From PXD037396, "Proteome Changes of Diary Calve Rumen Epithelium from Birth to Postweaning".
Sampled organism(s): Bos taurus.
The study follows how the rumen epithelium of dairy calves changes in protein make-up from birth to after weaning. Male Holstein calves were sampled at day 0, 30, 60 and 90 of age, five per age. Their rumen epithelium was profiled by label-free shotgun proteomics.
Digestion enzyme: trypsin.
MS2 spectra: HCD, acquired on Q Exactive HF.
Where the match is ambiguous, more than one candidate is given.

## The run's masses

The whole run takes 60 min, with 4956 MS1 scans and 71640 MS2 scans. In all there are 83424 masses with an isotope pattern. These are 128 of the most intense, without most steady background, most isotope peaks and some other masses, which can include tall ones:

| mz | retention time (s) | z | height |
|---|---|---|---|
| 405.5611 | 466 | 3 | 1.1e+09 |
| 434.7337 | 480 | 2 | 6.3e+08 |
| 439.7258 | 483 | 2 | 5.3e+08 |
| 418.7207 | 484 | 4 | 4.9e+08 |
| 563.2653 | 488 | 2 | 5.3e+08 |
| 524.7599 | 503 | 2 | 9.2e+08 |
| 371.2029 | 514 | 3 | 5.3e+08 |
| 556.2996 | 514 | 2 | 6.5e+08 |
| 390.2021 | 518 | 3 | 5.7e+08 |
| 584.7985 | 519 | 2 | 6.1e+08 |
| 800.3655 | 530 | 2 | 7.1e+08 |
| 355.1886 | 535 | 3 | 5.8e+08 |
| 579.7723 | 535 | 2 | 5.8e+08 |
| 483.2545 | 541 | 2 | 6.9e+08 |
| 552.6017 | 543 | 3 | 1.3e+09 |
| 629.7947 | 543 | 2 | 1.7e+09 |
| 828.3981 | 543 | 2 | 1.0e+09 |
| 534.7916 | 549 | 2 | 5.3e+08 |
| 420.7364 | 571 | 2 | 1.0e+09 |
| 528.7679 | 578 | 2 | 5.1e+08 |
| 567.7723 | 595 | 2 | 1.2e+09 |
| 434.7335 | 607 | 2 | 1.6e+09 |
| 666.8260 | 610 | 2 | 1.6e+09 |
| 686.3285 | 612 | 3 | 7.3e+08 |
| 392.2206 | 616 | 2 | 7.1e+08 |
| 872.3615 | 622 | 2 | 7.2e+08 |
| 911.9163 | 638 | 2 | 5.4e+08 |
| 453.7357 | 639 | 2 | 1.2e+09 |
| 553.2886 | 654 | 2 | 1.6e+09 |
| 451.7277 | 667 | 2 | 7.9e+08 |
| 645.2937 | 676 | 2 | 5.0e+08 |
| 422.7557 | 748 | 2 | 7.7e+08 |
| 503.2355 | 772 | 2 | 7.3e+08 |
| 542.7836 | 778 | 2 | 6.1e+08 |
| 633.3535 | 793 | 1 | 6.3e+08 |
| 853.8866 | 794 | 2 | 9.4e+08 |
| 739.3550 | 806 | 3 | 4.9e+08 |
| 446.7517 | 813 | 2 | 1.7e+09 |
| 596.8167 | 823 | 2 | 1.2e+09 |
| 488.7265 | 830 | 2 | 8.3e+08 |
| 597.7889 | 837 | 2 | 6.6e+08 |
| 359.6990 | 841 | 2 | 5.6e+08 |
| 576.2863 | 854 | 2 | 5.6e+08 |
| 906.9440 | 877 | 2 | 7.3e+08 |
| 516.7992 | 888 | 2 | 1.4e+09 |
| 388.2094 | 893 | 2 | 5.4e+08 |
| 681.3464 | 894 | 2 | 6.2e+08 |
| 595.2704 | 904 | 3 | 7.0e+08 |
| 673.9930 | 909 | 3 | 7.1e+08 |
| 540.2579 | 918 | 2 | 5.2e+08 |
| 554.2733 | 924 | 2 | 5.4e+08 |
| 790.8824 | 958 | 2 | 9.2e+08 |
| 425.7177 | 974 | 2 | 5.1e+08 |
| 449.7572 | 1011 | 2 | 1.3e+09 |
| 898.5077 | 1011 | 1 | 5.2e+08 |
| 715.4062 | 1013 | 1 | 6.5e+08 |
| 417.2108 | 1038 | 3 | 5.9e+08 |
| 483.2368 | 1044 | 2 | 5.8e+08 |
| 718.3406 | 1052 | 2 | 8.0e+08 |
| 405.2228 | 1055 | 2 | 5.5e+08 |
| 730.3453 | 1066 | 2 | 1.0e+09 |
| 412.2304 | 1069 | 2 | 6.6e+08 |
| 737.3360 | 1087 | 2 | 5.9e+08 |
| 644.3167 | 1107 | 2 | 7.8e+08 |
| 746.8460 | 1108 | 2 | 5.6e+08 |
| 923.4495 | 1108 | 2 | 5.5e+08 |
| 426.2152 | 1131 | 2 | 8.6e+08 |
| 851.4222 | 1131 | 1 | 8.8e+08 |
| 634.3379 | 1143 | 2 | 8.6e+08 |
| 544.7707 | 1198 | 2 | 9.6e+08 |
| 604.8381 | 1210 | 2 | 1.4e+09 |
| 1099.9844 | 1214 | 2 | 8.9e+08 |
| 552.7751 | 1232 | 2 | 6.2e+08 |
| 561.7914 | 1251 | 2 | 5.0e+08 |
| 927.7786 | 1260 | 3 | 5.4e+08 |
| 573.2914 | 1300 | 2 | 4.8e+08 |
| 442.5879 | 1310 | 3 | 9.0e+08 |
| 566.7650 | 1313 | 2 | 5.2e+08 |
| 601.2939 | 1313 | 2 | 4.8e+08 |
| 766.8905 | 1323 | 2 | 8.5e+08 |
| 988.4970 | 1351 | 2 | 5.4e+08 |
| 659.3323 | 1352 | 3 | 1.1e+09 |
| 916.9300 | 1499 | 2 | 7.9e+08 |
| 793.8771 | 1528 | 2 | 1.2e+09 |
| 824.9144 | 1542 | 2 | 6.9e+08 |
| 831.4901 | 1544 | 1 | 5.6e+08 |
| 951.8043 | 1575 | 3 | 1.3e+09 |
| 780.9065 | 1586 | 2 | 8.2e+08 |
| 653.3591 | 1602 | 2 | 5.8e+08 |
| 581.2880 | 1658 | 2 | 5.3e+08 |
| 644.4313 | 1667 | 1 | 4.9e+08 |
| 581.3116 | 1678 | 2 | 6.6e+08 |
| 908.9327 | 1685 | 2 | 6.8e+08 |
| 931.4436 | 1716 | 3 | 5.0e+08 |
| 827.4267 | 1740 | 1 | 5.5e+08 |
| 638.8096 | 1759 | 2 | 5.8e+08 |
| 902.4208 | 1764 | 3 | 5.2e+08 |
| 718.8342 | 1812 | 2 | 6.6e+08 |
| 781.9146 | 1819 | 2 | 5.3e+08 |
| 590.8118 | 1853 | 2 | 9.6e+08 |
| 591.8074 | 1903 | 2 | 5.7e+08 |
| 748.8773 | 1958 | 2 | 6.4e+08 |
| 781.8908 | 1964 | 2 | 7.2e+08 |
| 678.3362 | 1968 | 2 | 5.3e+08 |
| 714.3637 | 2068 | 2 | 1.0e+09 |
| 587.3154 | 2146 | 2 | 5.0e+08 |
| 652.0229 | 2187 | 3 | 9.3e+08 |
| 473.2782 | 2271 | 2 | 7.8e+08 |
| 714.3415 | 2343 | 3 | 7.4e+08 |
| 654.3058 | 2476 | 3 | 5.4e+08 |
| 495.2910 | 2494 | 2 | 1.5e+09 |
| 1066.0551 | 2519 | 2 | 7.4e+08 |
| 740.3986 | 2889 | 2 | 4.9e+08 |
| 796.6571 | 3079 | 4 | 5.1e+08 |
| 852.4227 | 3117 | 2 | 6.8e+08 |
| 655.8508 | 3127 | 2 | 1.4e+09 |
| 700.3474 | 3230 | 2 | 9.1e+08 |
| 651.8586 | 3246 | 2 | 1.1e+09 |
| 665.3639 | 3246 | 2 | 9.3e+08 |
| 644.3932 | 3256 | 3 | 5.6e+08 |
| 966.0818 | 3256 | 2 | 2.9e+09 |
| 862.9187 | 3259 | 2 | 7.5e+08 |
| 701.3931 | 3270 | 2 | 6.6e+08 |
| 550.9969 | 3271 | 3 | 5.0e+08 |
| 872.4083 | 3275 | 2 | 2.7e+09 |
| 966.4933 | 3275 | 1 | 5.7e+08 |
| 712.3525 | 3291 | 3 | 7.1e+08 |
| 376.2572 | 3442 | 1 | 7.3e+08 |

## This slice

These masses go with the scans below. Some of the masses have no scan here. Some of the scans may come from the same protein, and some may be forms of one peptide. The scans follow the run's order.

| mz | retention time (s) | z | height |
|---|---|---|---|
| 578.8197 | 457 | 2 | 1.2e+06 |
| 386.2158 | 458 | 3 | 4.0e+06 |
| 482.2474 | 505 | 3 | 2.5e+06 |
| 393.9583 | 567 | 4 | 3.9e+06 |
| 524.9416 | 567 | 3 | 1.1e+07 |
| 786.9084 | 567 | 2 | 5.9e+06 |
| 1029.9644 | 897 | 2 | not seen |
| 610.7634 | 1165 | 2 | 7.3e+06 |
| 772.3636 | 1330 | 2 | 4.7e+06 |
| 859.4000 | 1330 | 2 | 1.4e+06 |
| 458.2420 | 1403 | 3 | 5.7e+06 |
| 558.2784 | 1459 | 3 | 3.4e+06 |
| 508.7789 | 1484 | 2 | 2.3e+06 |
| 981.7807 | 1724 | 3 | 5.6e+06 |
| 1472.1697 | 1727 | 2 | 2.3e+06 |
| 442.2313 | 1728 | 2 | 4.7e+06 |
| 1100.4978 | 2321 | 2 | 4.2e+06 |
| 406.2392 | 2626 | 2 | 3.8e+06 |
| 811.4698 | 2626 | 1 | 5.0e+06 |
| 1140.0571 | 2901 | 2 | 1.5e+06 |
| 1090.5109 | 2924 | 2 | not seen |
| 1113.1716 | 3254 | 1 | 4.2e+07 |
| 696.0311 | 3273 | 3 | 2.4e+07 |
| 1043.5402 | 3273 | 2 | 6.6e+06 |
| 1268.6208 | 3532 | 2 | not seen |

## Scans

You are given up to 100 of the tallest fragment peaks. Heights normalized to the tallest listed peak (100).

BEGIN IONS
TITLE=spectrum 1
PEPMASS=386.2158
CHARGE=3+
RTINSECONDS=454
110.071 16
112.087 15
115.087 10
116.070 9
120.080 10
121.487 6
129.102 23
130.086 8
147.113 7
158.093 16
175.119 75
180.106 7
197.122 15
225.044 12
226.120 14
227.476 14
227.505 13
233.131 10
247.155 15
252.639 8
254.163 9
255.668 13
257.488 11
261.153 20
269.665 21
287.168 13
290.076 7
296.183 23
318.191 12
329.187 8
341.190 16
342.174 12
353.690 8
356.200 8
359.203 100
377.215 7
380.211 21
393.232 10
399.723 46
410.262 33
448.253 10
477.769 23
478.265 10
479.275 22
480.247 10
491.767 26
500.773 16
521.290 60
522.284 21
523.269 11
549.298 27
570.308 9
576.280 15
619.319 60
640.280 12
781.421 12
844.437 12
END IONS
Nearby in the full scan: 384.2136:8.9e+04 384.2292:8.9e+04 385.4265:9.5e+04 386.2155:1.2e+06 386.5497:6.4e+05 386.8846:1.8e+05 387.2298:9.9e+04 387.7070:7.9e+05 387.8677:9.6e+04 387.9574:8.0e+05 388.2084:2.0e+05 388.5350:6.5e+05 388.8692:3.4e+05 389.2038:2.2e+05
Ranking:
1. RRPQPYPSR | 99%
Source protein: Thioredoxin-related transmembrane protein 1 (TMX1, Q0Z7W6)
Fragment matches:
  175.119 y1+
  359.203 y3+
  180.106 y3++
  619.319 y5+
  844.437 y7+
  500.773 y8++
  410.262 b3+
  269.665 b4++
  318.191 b5++
  399.723 b6++
  448.253 b7++
  491.767 b8++
  158.093 y1-NH3+
  341.190 y3-H2O+
  342.174 y3-NH3+
  296.183 b2-NH3+
  393.232 b3-NH3+
  197.122 b3-NH3++
  521.290 b4-NH3+
  261.153 b4-NH3++
  781.421 b6-NH3+
  380.211 parent-H2O+++
  226.120 int PQ
  254.163 int RP
  479.275 int RPQP
  112.087 R-NH3 immonium

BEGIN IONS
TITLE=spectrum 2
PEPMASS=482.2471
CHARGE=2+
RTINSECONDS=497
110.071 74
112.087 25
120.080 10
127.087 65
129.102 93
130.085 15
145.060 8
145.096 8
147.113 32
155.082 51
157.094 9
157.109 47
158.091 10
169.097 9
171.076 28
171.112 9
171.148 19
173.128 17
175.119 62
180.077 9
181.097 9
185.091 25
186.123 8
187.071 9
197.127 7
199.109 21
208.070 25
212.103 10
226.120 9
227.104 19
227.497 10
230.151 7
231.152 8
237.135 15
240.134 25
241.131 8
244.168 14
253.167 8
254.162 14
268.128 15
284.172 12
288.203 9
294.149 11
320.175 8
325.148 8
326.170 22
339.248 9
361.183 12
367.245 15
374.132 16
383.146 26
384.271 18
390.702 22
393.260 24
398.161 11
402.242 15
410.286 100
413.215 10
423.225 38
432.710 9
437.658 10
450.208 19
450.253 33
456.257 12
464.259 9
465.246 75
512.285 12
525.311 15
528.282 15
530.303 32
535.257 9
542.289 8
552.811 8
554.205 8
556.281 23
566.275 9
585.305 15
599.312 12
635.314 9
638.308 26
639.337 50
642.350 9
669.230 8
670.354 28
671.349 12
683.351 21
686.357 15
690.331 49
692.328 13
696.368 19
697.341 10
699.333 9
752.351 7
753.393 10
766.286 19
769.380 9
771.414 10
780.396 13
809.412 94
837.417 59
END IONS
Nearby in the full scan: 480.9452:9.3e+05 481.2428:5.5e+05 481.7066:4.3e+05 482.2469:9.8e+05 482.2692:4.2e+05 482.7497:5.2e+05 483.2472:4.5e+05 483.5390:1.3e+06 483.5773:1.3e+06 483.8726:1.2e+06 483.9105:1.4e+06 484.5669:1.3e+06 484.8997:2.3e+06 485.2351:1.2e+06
Ranking:
1. GPP(+15.99)GPP(+15.99)GAPGK | 30%
2. GPP(+15.99)GPPGAP(+15.99)GK | 30%
Source protein: Collagen alpha-4(IV) chain (COL4A4, Q29442), if the peptide is right
Fragment matches under the best match:
  147.113 y1+
  542.289 y6+
  639.337 y7+
  320.175 y7++
  696.368 y8+
  809.412 y9+
  155.082 b2+
  268.128 b3+
  325.148 b4+
  535.257 b6+
  129.102 y1-H2O+
  130.085 y1-NH3+
  186.123 y2-H2O+
  127.087 a2+
  240.134 a3+

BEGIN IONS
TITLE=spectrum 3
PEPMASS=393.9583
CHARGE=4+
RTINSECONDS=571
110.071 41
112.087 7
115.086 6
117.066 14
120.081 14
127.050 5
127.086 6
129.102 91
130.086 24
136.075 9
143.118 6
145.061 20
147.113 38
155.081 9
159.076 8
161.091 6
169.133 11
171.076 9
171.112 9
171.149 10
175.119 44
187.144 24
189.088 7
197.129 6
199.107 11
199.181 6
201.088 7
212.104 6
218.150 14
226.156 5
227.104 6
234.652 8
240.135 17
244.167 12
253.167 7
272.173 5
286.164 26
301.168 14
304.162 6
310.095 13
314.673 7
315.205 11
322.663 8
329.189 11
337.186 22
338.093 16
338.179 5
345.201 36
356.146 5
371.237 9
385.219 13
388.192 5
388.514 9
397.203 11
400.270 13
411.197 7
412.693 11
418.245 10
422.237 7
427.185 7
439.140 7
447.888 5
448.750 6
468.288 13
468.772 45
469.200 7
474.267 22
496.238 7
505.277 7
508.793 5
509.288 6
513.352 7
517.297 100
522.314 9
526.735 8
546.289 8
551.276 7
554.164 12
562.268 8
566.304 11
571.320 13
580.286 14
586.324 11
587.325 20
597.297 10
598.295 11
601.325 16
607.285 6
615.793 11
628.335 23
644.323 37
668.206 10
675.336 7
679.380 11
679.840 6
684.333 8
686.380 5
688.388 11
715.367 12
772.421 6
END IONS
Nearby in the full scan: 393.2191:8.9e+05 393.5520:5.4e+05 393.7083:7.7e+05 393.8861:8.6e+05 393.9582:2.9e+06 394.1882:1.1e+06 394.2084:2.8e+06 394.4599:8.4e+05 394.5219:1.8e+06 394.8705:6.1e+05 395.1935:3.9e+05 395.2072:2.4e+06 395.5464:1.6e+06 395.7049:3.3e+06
Ranking:
1. TLKEEAEKPEEAAK | 99%
Source protein: Glucosidase 2 subunit beta (PRKCSH, Q28034)
Fragment matches:
  147.113 y1+
  218.150 y2+
  644.323 y6+
  322.663 y6++
  772.421 y7+
  551.276 y10++
  615.793 y11++
  679.840 y12++
  601.325 b5+
  301.168 b5++
  129.102 y1-H2O+
  130.086 y1-NH3+
  607.285 y11-NH3++
  197.129 b2-H2O+
  187.144 a2+

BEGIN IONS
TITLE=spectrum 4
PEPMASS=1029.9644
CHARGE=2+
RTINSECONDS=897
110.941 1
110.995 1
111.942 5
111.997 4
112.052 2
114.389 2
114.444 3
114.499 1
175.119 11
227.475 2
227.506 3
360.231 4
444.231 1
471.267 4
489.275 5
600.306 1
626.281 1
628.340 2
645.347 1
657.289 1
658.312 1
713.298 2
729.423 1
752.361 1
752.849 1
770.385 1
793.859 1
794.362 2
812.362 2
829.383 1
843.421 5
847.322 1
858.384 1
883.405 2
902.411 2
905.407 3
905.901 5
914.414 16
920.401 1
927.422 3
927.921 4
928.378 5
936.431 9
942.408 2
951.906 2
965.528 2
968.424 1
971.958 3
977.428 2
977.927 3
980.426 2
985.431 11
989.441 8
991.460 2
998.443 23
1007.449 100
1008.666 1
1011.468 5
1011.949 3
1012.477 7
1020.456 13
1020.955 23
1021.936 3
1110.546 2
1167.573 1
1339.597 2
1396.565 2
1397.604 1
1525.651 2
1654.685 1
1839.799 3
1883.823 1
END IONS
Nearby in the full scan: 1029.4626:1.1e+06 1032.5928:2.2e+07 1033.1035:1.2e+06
Ranking: unidentified

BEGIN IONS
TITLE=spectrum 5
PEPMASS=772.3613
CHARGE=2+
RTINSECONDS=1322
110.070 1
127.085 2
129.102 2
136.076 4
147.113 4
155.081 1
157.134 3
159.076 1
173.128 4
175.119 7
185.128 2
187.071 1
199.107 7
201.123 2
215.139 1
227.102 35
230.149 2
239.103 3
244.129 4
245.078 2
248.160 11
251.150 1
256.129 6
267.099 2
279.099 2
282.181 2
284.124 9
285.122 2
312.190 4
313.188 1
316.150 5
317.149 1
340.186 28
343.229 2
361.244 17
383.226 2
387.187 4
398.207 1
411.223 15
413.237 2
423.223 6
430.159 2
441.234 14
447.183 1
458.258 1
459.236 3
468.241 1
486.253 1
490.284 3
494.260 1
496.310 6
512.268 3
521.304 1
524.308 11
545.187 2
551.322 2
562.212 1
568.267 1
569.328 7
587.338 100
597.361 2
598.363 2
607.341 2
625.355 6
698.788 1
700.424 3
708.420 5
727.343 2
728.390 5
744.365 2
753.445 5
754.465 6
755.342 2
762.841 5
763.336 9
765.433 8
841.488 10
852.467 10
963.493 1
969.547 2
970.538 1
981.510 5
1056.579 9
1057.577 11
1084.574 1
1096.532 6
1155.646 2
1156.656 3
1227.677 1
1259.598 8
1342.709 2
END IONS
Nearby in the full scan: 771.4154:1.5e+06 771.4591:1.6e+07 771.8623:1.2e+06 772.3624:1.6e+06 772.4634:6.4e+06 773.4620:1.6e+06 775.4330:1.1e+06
Ranking: none found

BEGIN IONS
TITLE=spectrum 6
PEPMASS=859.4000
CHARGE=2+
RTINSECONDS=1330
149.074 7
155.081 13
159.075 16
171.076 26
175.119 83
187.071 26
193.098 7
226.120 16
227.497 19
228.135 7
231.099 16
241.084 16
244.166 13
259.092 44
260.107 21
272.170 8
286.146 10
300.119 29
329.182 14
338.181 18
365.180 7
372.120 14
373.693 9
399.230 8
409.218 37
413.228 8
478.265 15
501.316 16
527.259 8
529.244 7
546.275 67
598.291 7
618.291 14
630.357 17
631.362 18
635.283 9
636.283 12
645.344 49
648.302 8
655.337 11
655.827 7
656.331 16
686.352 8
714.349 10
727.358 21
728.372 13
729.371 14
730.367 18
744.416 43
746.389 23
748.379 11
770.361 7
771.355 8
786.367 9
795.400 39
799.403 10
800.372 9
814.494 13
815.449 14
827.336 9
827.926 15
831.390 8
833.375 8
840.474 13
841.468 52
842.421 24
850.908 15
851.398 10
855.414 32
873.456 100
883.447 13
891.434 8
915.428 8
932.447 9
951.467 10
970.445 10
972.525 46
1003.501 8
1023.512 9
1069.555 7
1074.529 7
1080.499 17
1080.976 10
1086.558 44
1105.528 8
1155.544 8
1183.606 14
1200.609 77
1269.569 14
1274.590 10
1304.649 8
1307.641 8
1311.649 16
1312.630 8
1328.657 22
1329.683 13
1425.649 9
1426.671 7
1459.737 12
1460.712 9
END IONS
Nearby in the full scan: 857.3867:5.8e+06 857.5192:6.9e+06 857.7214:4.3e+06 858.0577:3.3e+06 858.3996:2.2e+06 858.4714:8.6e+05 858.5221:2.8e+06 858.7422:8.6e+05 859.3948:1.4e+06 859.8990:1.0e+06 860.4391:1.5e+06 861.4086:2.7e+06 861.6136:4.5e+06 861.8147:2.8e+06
Ranking:
1. EEMQNNVEVVHAYR | 99%
Source protein: Protein NDRG1 (NDRG1, Q3SYX0)
Fragment matches:
  175.119 y1+
  338.181 y2+
  409.218 y3+
  546.275 y4+
  645.344 y5+
  744.416 y6+
  873.456 y7+
  972.525 y8+
  1086.558 y9+
  1200.609 y10+
  1328.657 y11+
  730.367 y12++
  259.092 b2+
  529.244 y4-NH3+
  1069.555 y9-NH3+
  1311.649 y11-NH3+
  655.827 y11-H2O++
  656.331 y11-NH3++
  786.367 y13-NH3++
  241.084 b2-H2O+
  372.120 b3-H2O+
  827.336 b7-H2O+
  231.099 a2+
  260.107 int MQ

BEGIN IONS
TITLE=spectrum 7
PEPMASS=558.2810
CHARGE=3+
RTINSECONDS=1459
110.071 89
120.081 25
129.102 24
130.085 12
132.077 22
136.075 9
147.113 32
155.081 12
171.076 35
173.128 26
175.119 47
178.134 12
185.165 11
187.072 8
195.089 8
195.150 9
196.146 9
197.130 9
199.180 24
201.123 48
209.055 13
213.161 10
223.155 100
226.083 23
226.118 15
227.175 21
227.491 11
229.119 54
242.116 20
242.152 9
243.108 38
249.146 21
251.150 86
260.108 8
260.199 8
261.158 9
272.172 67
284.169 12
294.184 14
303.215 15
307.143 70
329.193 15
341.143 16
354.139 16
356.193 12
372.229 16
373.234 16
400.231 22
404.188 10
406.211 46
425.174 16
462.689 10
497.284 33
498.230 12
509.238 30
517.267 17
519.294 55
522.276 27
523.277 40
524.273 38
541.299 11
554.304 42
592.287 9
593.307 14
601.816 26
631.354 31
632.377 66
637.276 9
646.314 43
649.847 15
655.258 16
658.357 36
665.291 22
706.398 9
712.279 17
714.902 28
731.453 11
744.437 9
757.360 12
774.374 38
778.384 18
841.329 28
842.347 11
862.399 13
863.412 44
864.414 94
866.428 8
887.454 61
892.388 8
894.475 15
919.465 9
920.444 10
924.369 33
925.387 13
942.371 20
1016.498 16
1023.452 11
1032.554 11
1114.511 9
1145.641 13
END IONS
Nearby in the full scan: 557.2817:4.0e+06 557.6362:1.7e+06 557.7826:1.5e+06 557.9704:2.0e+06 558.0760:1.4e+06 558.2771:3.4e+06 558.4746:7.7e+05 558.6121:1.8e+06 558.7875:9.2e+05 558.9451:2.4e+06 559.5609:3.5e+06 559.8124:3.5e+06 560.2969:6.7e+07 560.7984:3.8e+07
Ranking:
1. SEHATEGETVILVC(+57.02)K | 99%
Source protein: Basigin (BSG, F6RFP6)
Fragment matches:
  147.113 y1+
  307.143 y2+
  406.211 y3+
  519.294 y4+
  632.377 y5+
  731.453 y6+
  354.139 b3+
  425.174 b4+
  655.258 b6+
  712.279 b7+
  841.329 b8+
  942.371 b9+
  129.102 y1-H2O+
  130.085 y1-NH3+
  924.369 b9-H2O+
  462.689 b9-H2O++
  1023.452 b10-H2O+
  110.071 H immonium
Further peaks fit a co-eluting peptide: VELQELNDR, charge 2, m/z 558.29; its peaks: y1+ 175.119, b2+ 229.119, y3+ 404.188, y4+ 517.267, y5+ 646.314, y6+ 774.374, y7+ 887.454, y8+ 1016.498

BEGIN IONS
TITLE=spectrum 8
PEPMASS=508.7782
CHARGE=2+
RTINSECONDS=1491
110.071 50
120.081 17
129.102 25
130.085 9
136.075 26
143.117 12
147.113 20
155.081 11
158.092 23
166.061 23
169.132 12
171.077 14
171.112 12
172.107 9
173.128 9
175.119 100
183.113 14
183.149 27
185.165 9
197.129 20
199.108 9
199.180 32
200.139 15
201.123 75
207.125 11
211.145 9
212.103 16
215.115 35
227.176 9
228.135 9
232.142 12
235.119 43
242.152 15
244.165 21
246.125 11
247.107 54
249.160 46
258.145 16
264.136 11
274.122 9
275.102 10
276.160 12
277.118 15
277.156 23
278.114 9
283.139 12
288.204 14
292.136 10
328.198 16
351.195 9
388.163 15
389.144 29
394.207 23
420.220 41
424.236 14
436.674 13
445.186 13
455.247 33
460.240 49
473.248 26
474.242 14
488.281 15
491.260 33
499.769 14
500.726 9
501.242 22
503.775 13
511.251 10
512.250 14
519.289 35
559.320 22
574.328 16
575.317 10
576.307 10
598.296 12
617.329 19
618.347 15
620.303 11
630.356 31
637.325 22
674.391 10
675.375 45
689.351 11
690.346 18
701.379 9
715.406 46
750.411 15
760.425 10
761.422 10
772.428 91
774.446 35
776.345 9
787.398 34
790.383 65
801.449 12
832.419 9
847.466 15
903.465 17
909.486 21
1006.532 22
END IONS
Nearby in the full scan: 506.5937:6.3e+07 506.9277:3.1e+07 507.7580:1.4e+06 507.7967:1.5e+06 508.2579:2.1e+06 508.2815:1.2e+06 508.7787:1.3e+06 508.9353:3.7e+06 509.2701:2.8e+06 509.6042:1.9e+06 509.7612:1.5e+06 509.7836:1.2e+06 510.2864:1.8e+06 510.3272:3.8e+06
Ranking:
1. ILC(+57.02)ASLSPR | 99%
Source protein: Xaa-Pro aminopeptidase 1 (XPNPEP1, Q1JPJ2)
Fragment matches:
  175.119 y1+
  559.320 y5+
  630.356 y6+
  790.383 y7+
  903.465 y8+
  227.176 b2+
  158.092 y1-NH3+
  228.135 y4-NH3++
  199.180 a2+
  499.769 parent-H2O++

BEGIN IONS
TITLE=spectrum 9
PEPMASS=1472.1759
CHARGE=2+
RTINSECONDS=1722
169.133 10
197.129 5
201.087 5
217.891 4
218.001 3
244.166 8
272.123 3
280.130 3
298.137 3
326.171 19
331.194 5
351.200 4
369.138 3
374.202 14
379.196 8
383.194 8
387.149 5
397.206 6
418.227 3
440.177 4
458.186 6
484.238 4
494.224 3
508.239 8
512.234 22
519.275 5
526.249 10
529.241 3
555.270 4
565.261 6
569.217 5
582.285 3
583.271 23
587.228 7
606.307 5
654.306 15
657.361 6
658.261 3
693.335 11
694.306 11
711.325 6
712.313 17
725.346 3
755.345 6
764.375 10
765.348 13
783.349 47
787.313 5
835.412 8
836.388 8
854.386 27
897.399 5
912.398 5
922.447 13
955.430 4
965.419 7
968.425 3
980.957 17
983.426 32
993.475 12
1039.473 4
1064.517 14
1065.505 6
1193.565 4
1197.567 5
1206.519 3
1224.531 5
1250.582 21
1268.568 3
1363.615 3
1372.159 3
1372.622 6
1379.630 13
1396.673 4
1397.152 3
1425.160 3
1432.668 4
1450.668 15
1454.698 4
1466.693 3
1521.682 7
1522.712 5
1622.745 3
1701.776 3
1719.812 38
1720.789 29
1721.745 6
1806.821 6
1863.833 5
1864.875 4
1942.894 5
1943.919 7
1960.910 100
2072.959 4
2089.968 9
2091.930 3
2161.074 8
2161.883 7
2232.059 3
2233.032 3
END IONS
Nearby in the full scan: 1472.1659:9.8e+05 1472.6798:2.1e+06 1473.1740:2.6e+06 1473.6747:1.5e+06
Ranking:
1. EAPVEGEAAEPGSPTAAEGEAASAASSTSSPK | 99%
Source protein: Myristoylated alanine-rich C-kinase substrate (MARCKS, P12624)
Fragment matches:
  244.166 y2+
  331.194 y3+
  418.227 y4+
  519.275 y5+
  606.307 y6+
  693.335 y7+
  764.375 y8+
  835.412 y9+
  922.447 y10+
  993.475 y11+
  1064.517 y12+
  1193.565 y13+
  1250.582 y14+
  1379.630 y15+
  1450.668 y16+
  1521.682 y17+
  1622.745 y18+
  1719.812 y19+
  1806.821 y20+
  1863.833 y21+
  1960.910 y22+
  980.957 y22++
  2089.968 y23+
  201.087 b2+
  298.137 b3+
  397.206 b4+
  526.249 b5+
  583.271 b6+
  712.313 b7+
  783.349 b8+
  854.386 b9+
  983.426 b10+
  1224.531 b13+
  1432.668 y16-H2O+
  1701.776 y19-H2O+
  1942.894 y22-H2O+
  1363.615 y30-NH3++
  280.130 b3-H2O+
  379.196 b4-H2O+
  508.239 b5-H2O+
  565.261 b6-H2O+
  694.306 b7-H2O+
  765.348 b8-H2O+
  836.388 b9-H2O+
  965.419 b10-H2O+
  1206.519 b13-H2O+
  955.430 a10+
  169.133 int PV-CO
  197.129 int PV
  272.123 int EAA
  326.171 int PVE
  387.149 int EGEA
  512.234 int PVEGE

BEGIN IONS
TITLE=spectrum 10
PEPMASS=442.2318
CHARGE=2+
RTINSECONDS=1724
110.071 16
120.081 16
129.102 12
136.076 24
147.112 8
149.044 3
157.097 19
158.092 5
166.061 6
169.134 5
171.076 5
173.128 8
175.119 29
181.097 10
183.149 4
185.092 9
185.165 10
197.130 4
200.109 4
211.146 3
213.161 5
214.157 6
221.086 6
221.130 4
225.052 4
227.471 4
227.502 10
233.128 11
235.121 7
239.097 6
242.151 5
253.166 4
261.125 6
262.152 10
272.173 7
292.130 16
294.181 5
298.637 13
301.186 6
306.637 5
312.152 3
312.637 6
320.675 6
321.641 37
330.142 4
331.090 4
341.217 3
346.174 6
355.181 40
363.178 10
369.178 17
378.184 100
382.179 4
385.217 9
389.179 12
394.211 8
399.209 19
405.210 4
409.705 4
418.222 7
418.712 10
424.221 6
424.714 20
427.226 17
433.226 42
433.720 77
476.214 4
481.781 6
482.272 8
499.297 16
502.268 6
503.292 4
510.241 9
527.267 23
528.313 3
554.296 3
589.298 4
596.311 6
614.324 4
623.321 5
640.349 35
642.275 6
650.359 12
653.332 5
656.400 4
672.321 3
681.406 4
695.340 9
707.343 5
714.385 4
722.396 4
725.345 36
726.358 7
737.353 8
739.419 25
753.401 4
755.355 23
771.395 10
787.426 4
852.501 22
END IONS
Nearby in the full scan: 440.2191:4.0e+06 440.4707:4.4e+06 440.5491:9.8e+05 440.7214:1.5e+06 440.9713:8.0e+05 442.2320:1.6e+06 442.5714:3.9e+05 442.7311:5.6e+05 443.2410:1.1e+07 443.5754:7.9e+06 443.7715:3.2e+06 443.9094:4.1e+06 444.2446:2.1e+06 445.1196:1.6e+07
Ranking: unidentified

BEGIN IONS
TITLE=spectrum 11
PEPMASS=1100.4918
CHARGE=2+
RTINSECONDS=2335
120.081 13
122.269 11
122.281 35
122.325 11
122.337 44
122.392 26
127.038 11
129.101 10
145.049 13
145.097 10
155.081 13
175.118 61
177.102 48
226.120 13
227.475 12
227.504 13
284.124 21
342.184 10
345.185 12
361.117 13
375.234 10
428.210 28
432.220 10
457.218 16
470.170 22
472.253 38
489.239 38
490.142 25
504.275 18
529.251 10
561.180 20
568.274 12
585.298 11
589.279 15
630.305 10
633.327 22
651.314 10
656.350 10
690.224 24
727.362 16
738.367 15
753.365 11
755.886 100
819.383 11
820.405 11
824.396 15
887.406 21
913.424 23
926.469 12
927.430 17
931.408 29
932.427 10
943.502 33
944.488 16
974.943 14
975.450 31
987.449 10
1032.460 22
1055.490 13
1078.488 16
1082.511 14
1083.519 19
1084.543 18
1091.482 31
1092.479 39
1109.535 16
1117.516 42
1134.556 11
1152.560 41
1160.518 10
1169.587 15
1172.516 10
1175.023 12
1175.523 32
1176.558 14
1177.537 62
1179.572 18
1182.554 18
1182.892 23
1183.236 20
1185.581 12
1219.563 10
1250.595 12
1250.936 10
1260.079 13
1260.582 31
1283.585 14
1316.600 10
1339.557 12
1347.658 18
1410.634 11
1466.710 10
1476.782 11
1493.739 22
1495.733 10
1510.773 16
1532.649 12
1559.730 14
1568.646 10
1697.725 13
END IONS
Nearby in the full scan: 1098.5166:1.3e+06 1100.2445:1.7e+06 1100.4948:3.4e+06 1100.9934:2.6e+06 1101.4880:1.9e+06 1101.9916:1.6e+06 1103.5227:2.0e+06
Ranking:
1. C(+39.99)SVC(+57.02)AEPIMPEPGREETVR | 70%
Source protein: Zyxin (ZYX, F6PUM3), if the peptide is right
Fragment matches:
  175.118 y1+
  375.234 y3+
  504.275 y4+
  633.327 y5+
  943.502 y8+
  1169.587 y10+
  585.298 y10++
  1510.773 y13+
  755.886 y13++
  820.405 y14++
  490.142 b4+
  561.180 b5+
  690.224 b6+
  926.469 y8-NH3+
  1152.560 y10-NH3+
  1283.585 y11-NH3+
  1493.739 y13-NH3+
  927.430 y16-NH3++
  1091.482 parent-H2O++
  284.124 int EPG
  342.184 int PIM
  361.117 int C(+57.02)AE

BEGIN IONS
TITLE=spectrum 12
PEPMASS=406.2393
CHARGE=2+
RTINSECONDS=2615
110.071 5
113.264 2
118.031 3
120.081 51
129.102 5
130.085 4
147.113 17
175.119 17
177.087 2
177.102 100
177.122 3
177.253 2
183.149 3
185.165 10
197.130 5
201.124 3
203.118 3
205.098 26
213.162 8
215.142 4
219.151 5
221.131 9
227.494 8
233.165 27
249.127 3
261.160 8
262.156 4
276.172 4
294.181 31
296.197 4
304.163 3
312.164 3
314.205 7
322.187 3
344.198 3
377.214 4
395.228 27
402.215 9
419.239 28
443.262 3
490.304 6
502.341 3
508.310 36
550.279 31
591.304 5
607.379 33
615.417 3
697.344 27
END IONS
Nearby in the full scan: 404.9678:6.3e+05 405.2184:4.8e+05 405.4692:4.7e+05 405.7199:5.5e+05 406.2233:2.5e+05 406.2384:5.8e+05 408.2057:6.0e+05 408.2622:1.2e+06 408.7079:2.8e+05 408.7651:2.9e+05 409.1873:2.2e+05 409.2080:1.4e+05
Ranking:
1. GFVLTFK | 98%
Source protein: Dolichyl-diphosphooligosaccharide--protein glycosyltransferase 48 kDa subunit (DDOST, A6QPY0)
Fragment matches:
  147.113 y1+
  294.181 y2+
  395.228 y3+
  508.310 y4+
  607.379 y5+
  205.098 b2+
  304.163 b3+
  129.102 y1-H2O+
  130.085 y1-NH3+
  377.214 y3-H2O+
  490.304 y4-H2O+
  177.102 a2+
  276.172 a3+
  296.197 int VLT-H2O
  314.205 int VLT
  120.081 F immonium

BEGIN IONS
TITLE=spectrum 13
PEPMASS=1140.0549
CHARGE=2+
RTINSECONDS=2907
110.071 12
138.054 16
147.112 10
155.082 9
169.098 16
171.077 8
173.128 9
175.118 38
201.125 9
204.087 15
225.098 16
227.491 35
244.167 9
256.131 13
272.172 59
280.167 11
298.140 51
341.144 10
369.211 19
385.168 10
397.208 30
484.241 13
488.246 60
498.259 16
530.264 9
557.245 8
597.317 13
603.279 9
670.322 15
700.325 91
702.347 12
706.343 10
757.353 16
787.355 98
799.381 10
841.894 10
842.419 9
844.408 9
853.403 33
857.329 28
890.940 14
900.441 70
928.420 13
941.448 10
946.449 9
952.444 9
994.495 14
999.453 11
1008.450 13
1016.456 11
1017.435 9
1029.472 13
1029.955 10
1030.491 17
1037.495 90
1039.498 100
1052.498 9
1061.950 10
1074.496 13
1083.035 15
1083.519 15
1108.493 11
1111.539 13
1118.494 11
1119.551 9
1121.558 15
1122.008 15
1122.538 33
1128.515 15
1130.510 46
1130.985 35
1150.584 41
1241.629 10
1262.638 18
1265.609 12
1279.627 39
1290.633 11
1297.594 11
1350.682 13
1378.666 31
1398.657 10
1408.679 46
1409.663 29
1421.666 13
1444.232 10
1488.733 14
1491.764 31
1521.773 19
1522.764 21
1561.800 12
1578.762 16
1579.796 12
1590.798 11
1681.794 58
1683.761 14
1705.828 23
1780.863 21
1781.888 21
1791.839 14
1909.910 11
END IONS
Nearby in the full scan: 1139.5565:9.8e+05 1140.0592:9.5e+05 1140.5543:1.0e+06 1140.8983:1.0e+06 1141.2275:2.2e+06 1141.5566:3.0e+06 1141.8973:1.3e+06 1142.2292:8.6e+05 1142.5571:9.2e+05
Ranking:
1. LSPAEVC(+57.02)LEELHLSPDSEPR at M+1 | 99%
Source protein: Lymphocyte-specific protein 1 (LSP1, Q0P5E0)
Fragment matches:
  175.118 y1+
  272.172 y2+
  488.246 y4+
  603.279 y5+
  700.325 y6+
  787.355 y7+
  900.441 y8+
  1037.495 y9+
  1150.584 y10+
  1279.627 y11+
  1408.679 y12+
  1521.773 y13+
  1681.794 y14+
  1780.863 y15+
  890.940 y15++
  1909.910 y16+
  1039.498 y18++
  201.125 b2+
  369.211 b4+
  498.259 b5+
  597.317 b6+
  757.353 b7+
  1128.515 b10+
  1241.629 b11+
  1378.666 b12+
  1491.764 b13+
  1578.762 b14+
  1052.498 b19++
  946.449 y16-H2O++
  1030.491 y18-H2O++
  1074.496 y19-NH3++
  280.167 b3-H2O+
  173.128 a2+
  169.098 int PA
  256.131 int SPA
  298.140 int PAE
  385.168 int SPAE
  397.208 int PAEV
  670.322 int PAEVC(+57.02)L
  110.071 H immonium
  1522.764 y13+ 13C

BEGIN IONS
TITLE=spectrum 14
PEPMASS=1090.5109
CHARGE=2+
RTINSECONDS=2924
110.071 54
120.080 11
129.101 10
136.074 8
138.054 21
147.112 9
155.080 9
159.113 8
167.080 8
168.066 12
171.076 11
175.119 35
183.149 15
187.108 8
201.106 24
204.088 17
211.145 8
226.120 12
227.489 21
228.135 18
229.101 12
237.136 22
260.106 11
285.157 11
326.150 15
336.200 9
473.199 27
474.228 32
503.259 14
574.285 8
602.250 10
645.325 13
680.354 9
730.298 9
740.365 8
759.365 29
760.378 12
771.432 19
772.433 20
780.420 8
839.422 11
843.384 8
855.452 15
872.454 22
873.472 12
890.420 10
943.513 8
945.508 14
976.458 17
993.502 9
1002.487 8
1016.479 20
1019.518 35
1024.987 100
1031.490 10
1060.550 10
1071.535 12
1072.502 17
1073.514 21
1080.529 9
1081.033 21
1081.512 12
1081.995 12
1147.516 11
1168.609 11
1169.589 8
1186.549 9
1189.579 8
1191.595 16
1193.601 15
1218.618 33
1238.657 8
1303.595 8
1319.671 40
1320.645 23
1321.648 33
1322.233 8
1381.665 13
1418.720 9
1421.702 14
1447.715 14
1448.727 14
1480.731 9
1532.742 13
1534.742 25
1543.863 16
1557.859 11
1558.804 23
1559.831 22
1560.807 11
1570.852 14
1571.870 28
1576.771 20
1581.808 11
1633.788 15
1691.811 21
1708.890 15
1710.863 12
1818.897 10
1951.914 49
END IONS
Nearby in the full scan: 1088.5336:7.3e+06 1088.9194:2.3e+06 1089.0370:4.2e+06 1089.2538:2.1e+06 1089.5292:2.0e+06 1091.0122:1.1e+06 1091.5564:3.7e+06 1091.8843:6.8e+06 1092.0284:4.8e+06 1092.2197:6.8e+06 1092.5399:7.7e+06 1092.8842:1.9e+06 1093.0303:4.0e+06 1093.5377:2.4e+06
Ranking:
1. MPPYDEQTQAFINAAQEAR | 99%
Source protein: Glucosidase 2 subunit beta (PRKCSH, Q28034)
Fragment matches:
  175.119 y1+
  503.259 y4+
  574.285 y5+
  645.325 y6+
  759.365 y7+
  872.454 y8+
  1019.518 y9+
  1218.618 y11+
  1319.671 y12+
  1447.715 y13+
  1576.771 y14+
  1691.811 y15+
  1951.914 y17+
  976.458 y17++
  1024.987 y18++
  229.101 b2+
  326.150 b3+
  1002.487 y9-NH3+
  1016.479 y18-NH3++
  201.106 a2+
  1081.512 parent-H2O++
  1081.995 parent-NH3++
  473.199 int PPYD
  730.298 int PPYDEQ
  120.080 F immonium
  136.074 Y immonium
  1448.727 y13+ 13C

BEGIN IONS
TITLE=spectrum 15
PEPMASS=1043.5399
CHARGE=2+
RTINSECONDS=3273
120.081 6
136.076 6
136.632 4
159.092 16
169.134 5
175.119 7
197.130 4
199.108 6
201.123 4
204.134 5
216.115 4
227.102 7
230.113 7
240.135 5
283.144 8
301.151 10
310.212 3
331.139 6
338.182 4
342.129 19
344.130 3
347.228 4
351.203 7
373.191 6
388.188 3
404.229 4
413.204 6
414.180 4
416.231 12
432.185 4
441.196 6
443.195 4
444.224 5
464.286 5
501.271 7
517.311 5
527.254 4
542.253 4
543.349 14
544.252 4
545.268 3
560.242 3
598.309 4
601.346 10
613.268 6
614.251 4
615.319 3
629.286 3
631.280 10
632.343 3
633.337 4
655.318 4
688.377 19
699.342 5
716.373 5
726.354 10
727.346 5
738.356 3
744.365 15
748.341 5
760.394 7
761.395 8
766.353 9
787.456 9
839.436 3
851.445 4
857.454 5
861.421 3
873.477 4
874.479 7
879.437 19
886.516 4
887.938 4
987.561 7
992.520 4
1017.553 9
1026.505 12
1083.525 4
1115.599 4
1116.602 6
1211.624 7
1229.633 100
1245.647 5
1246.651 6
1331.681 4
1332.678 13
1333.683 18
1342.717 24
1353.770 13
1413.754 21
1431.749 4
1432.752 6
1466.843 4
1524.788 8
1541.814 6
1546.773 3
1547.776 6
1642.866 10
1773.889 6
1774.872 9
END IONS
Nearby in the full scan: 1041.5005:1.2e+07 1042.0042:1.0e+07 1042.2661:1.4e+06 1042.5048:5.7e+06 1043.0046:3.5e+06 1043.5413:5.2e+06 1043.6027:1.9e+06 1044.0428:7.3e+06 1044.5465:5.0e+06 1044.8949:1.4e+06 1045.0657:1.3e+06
Ranking:
1. ISGWTQALPDMVVSHLFGK | 99%
Source protein: Protein NDRG1 (NDRG1, Q3SYX0)
Fragment matches:
  204.134 y2+
  351.203 y3+
  464.286 y4+
  601.346 y5+
  688.377 y6+
  886.516 y8+
  1017.553 y9+
  1229.633 y11+
  615.319 y11++
  1342.717 y12+
  1413.754 y13+
  1541.814 y14+
  1642.866 y15+
  201.123 b2+
  444.224 b4+
  545.268 b5+
  744.365 b7+
  857.454 b8+
  1211.624 y11-H2O+
  1524.788 y14-NH3+
  240.135 b3-H2O+
  655.318 b6-H2O+
  726.354 b7-H2O+
  727.346 b7-NH3+
  839.436 b8-H2O+
  416.231 a4+
  716.373 a7+
  230.113 int TQ
  301.151 int TQA
  331.139 int SGW
  338.182 int SHL
  344.130 int PDM
  432.185 int SGWT
  443.195 int PDMV
  120.081 F immonium
  159.092 W immonium

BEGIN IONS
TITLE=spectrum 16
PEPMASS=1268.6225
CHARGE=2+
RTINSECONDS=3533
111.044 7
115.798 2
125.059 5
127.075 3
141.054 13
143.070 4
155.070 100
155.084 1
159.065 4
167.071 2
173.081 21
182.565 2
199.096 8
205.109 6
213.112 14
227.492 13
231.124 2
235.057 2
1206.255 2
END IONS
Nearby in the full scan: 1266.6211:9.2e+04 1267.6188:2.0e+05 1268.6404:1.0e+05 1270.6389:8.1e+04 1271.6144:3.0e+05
Ranking: no reliable match

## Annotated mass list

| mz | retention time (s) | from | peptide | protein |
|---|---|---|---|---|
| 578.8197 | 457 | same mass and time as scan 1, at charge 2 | RRPQPYPSR | TMX1 |
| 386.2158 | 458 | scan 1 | RRPQPYPSR | TMX1 |
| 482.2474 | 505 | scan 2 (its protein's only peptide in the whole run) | GPP(+15.99)GPP(+15.99)GAPGK (only a guess) | COL4A4, if the peptide is right (rests on one peptide) |
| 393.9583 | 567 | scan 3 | TLKEEAEKPEEAAK | PRKCSH |
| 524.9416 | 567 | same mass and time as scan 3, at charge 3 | TLKEEAEKPEEAAK | PRKCSH |
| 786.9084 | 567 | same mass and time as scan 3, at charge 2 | TLKEEAEKPEEAAK | PRKCSH |
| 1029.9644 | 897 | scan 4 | unlabelled | - |
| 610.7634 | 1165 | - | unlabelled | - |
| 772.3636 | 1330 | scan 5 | unlabelled | - |
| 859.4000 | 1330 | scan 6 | EEMQNNVEVVHAYR | NDRG1 |
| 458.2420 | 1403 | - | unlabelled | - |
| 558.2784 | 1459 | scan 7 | SEHATEGETVILVC(+57.02)K | BSG |
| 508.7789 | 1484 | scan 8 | ILC(+57.02)ASLSPR | XPNPEP1 |
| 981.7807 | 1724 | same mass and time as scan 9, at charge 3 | EAPVEGEAAEPGSPTAAEGEAASAASSTSSPK | MARCKS |
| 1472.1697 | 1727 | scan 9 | EAPVEGEAAEPGSPTAAEGEAASAASSTSSPK | MARCKS |
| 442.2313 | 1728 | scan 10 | unlabelled | - |
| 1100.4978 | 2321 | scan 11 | C(+39.99)SVC(+57.02)AEPIMPEPGREETVR (uncertain) | ZYX, if the peptide is right |
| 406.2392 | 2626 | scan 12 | GFVLTFK | DDOST |
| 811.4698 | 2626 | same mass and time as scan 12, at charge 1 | GFVLTFK | DDOST |
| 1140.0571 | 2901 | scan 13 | LSPAEVC(+57.02)LEELHLSPDSEPR at M+1 | LSP1 |
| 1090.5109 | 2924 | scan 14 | MPPYDEQTQAFINAAQEAR | PRKCSH |
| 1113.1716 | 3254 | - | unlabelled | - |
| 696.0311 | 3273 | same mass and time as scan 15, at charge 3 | ISGWTQALPDMVVSHLFGK | NDRG1 |
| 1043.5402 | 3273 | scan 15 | ISGWTQALPDMVVSHLFGK | NDRG1 |
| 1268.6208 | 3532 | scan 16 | unlabelled | - |

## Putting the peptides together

- Scans 3 and 14: 2 peptides of Glucosidase 2 subunit beta (PRKCSH, Q28034). These scans cover residues 177-190 and 361-379 of its 533 residues.
- Scans 6 and 15: 2 peptides of Protein NDRG1 (NDRG1, Q3SYX0). These scans cover residues 180-212 of its 384 residues.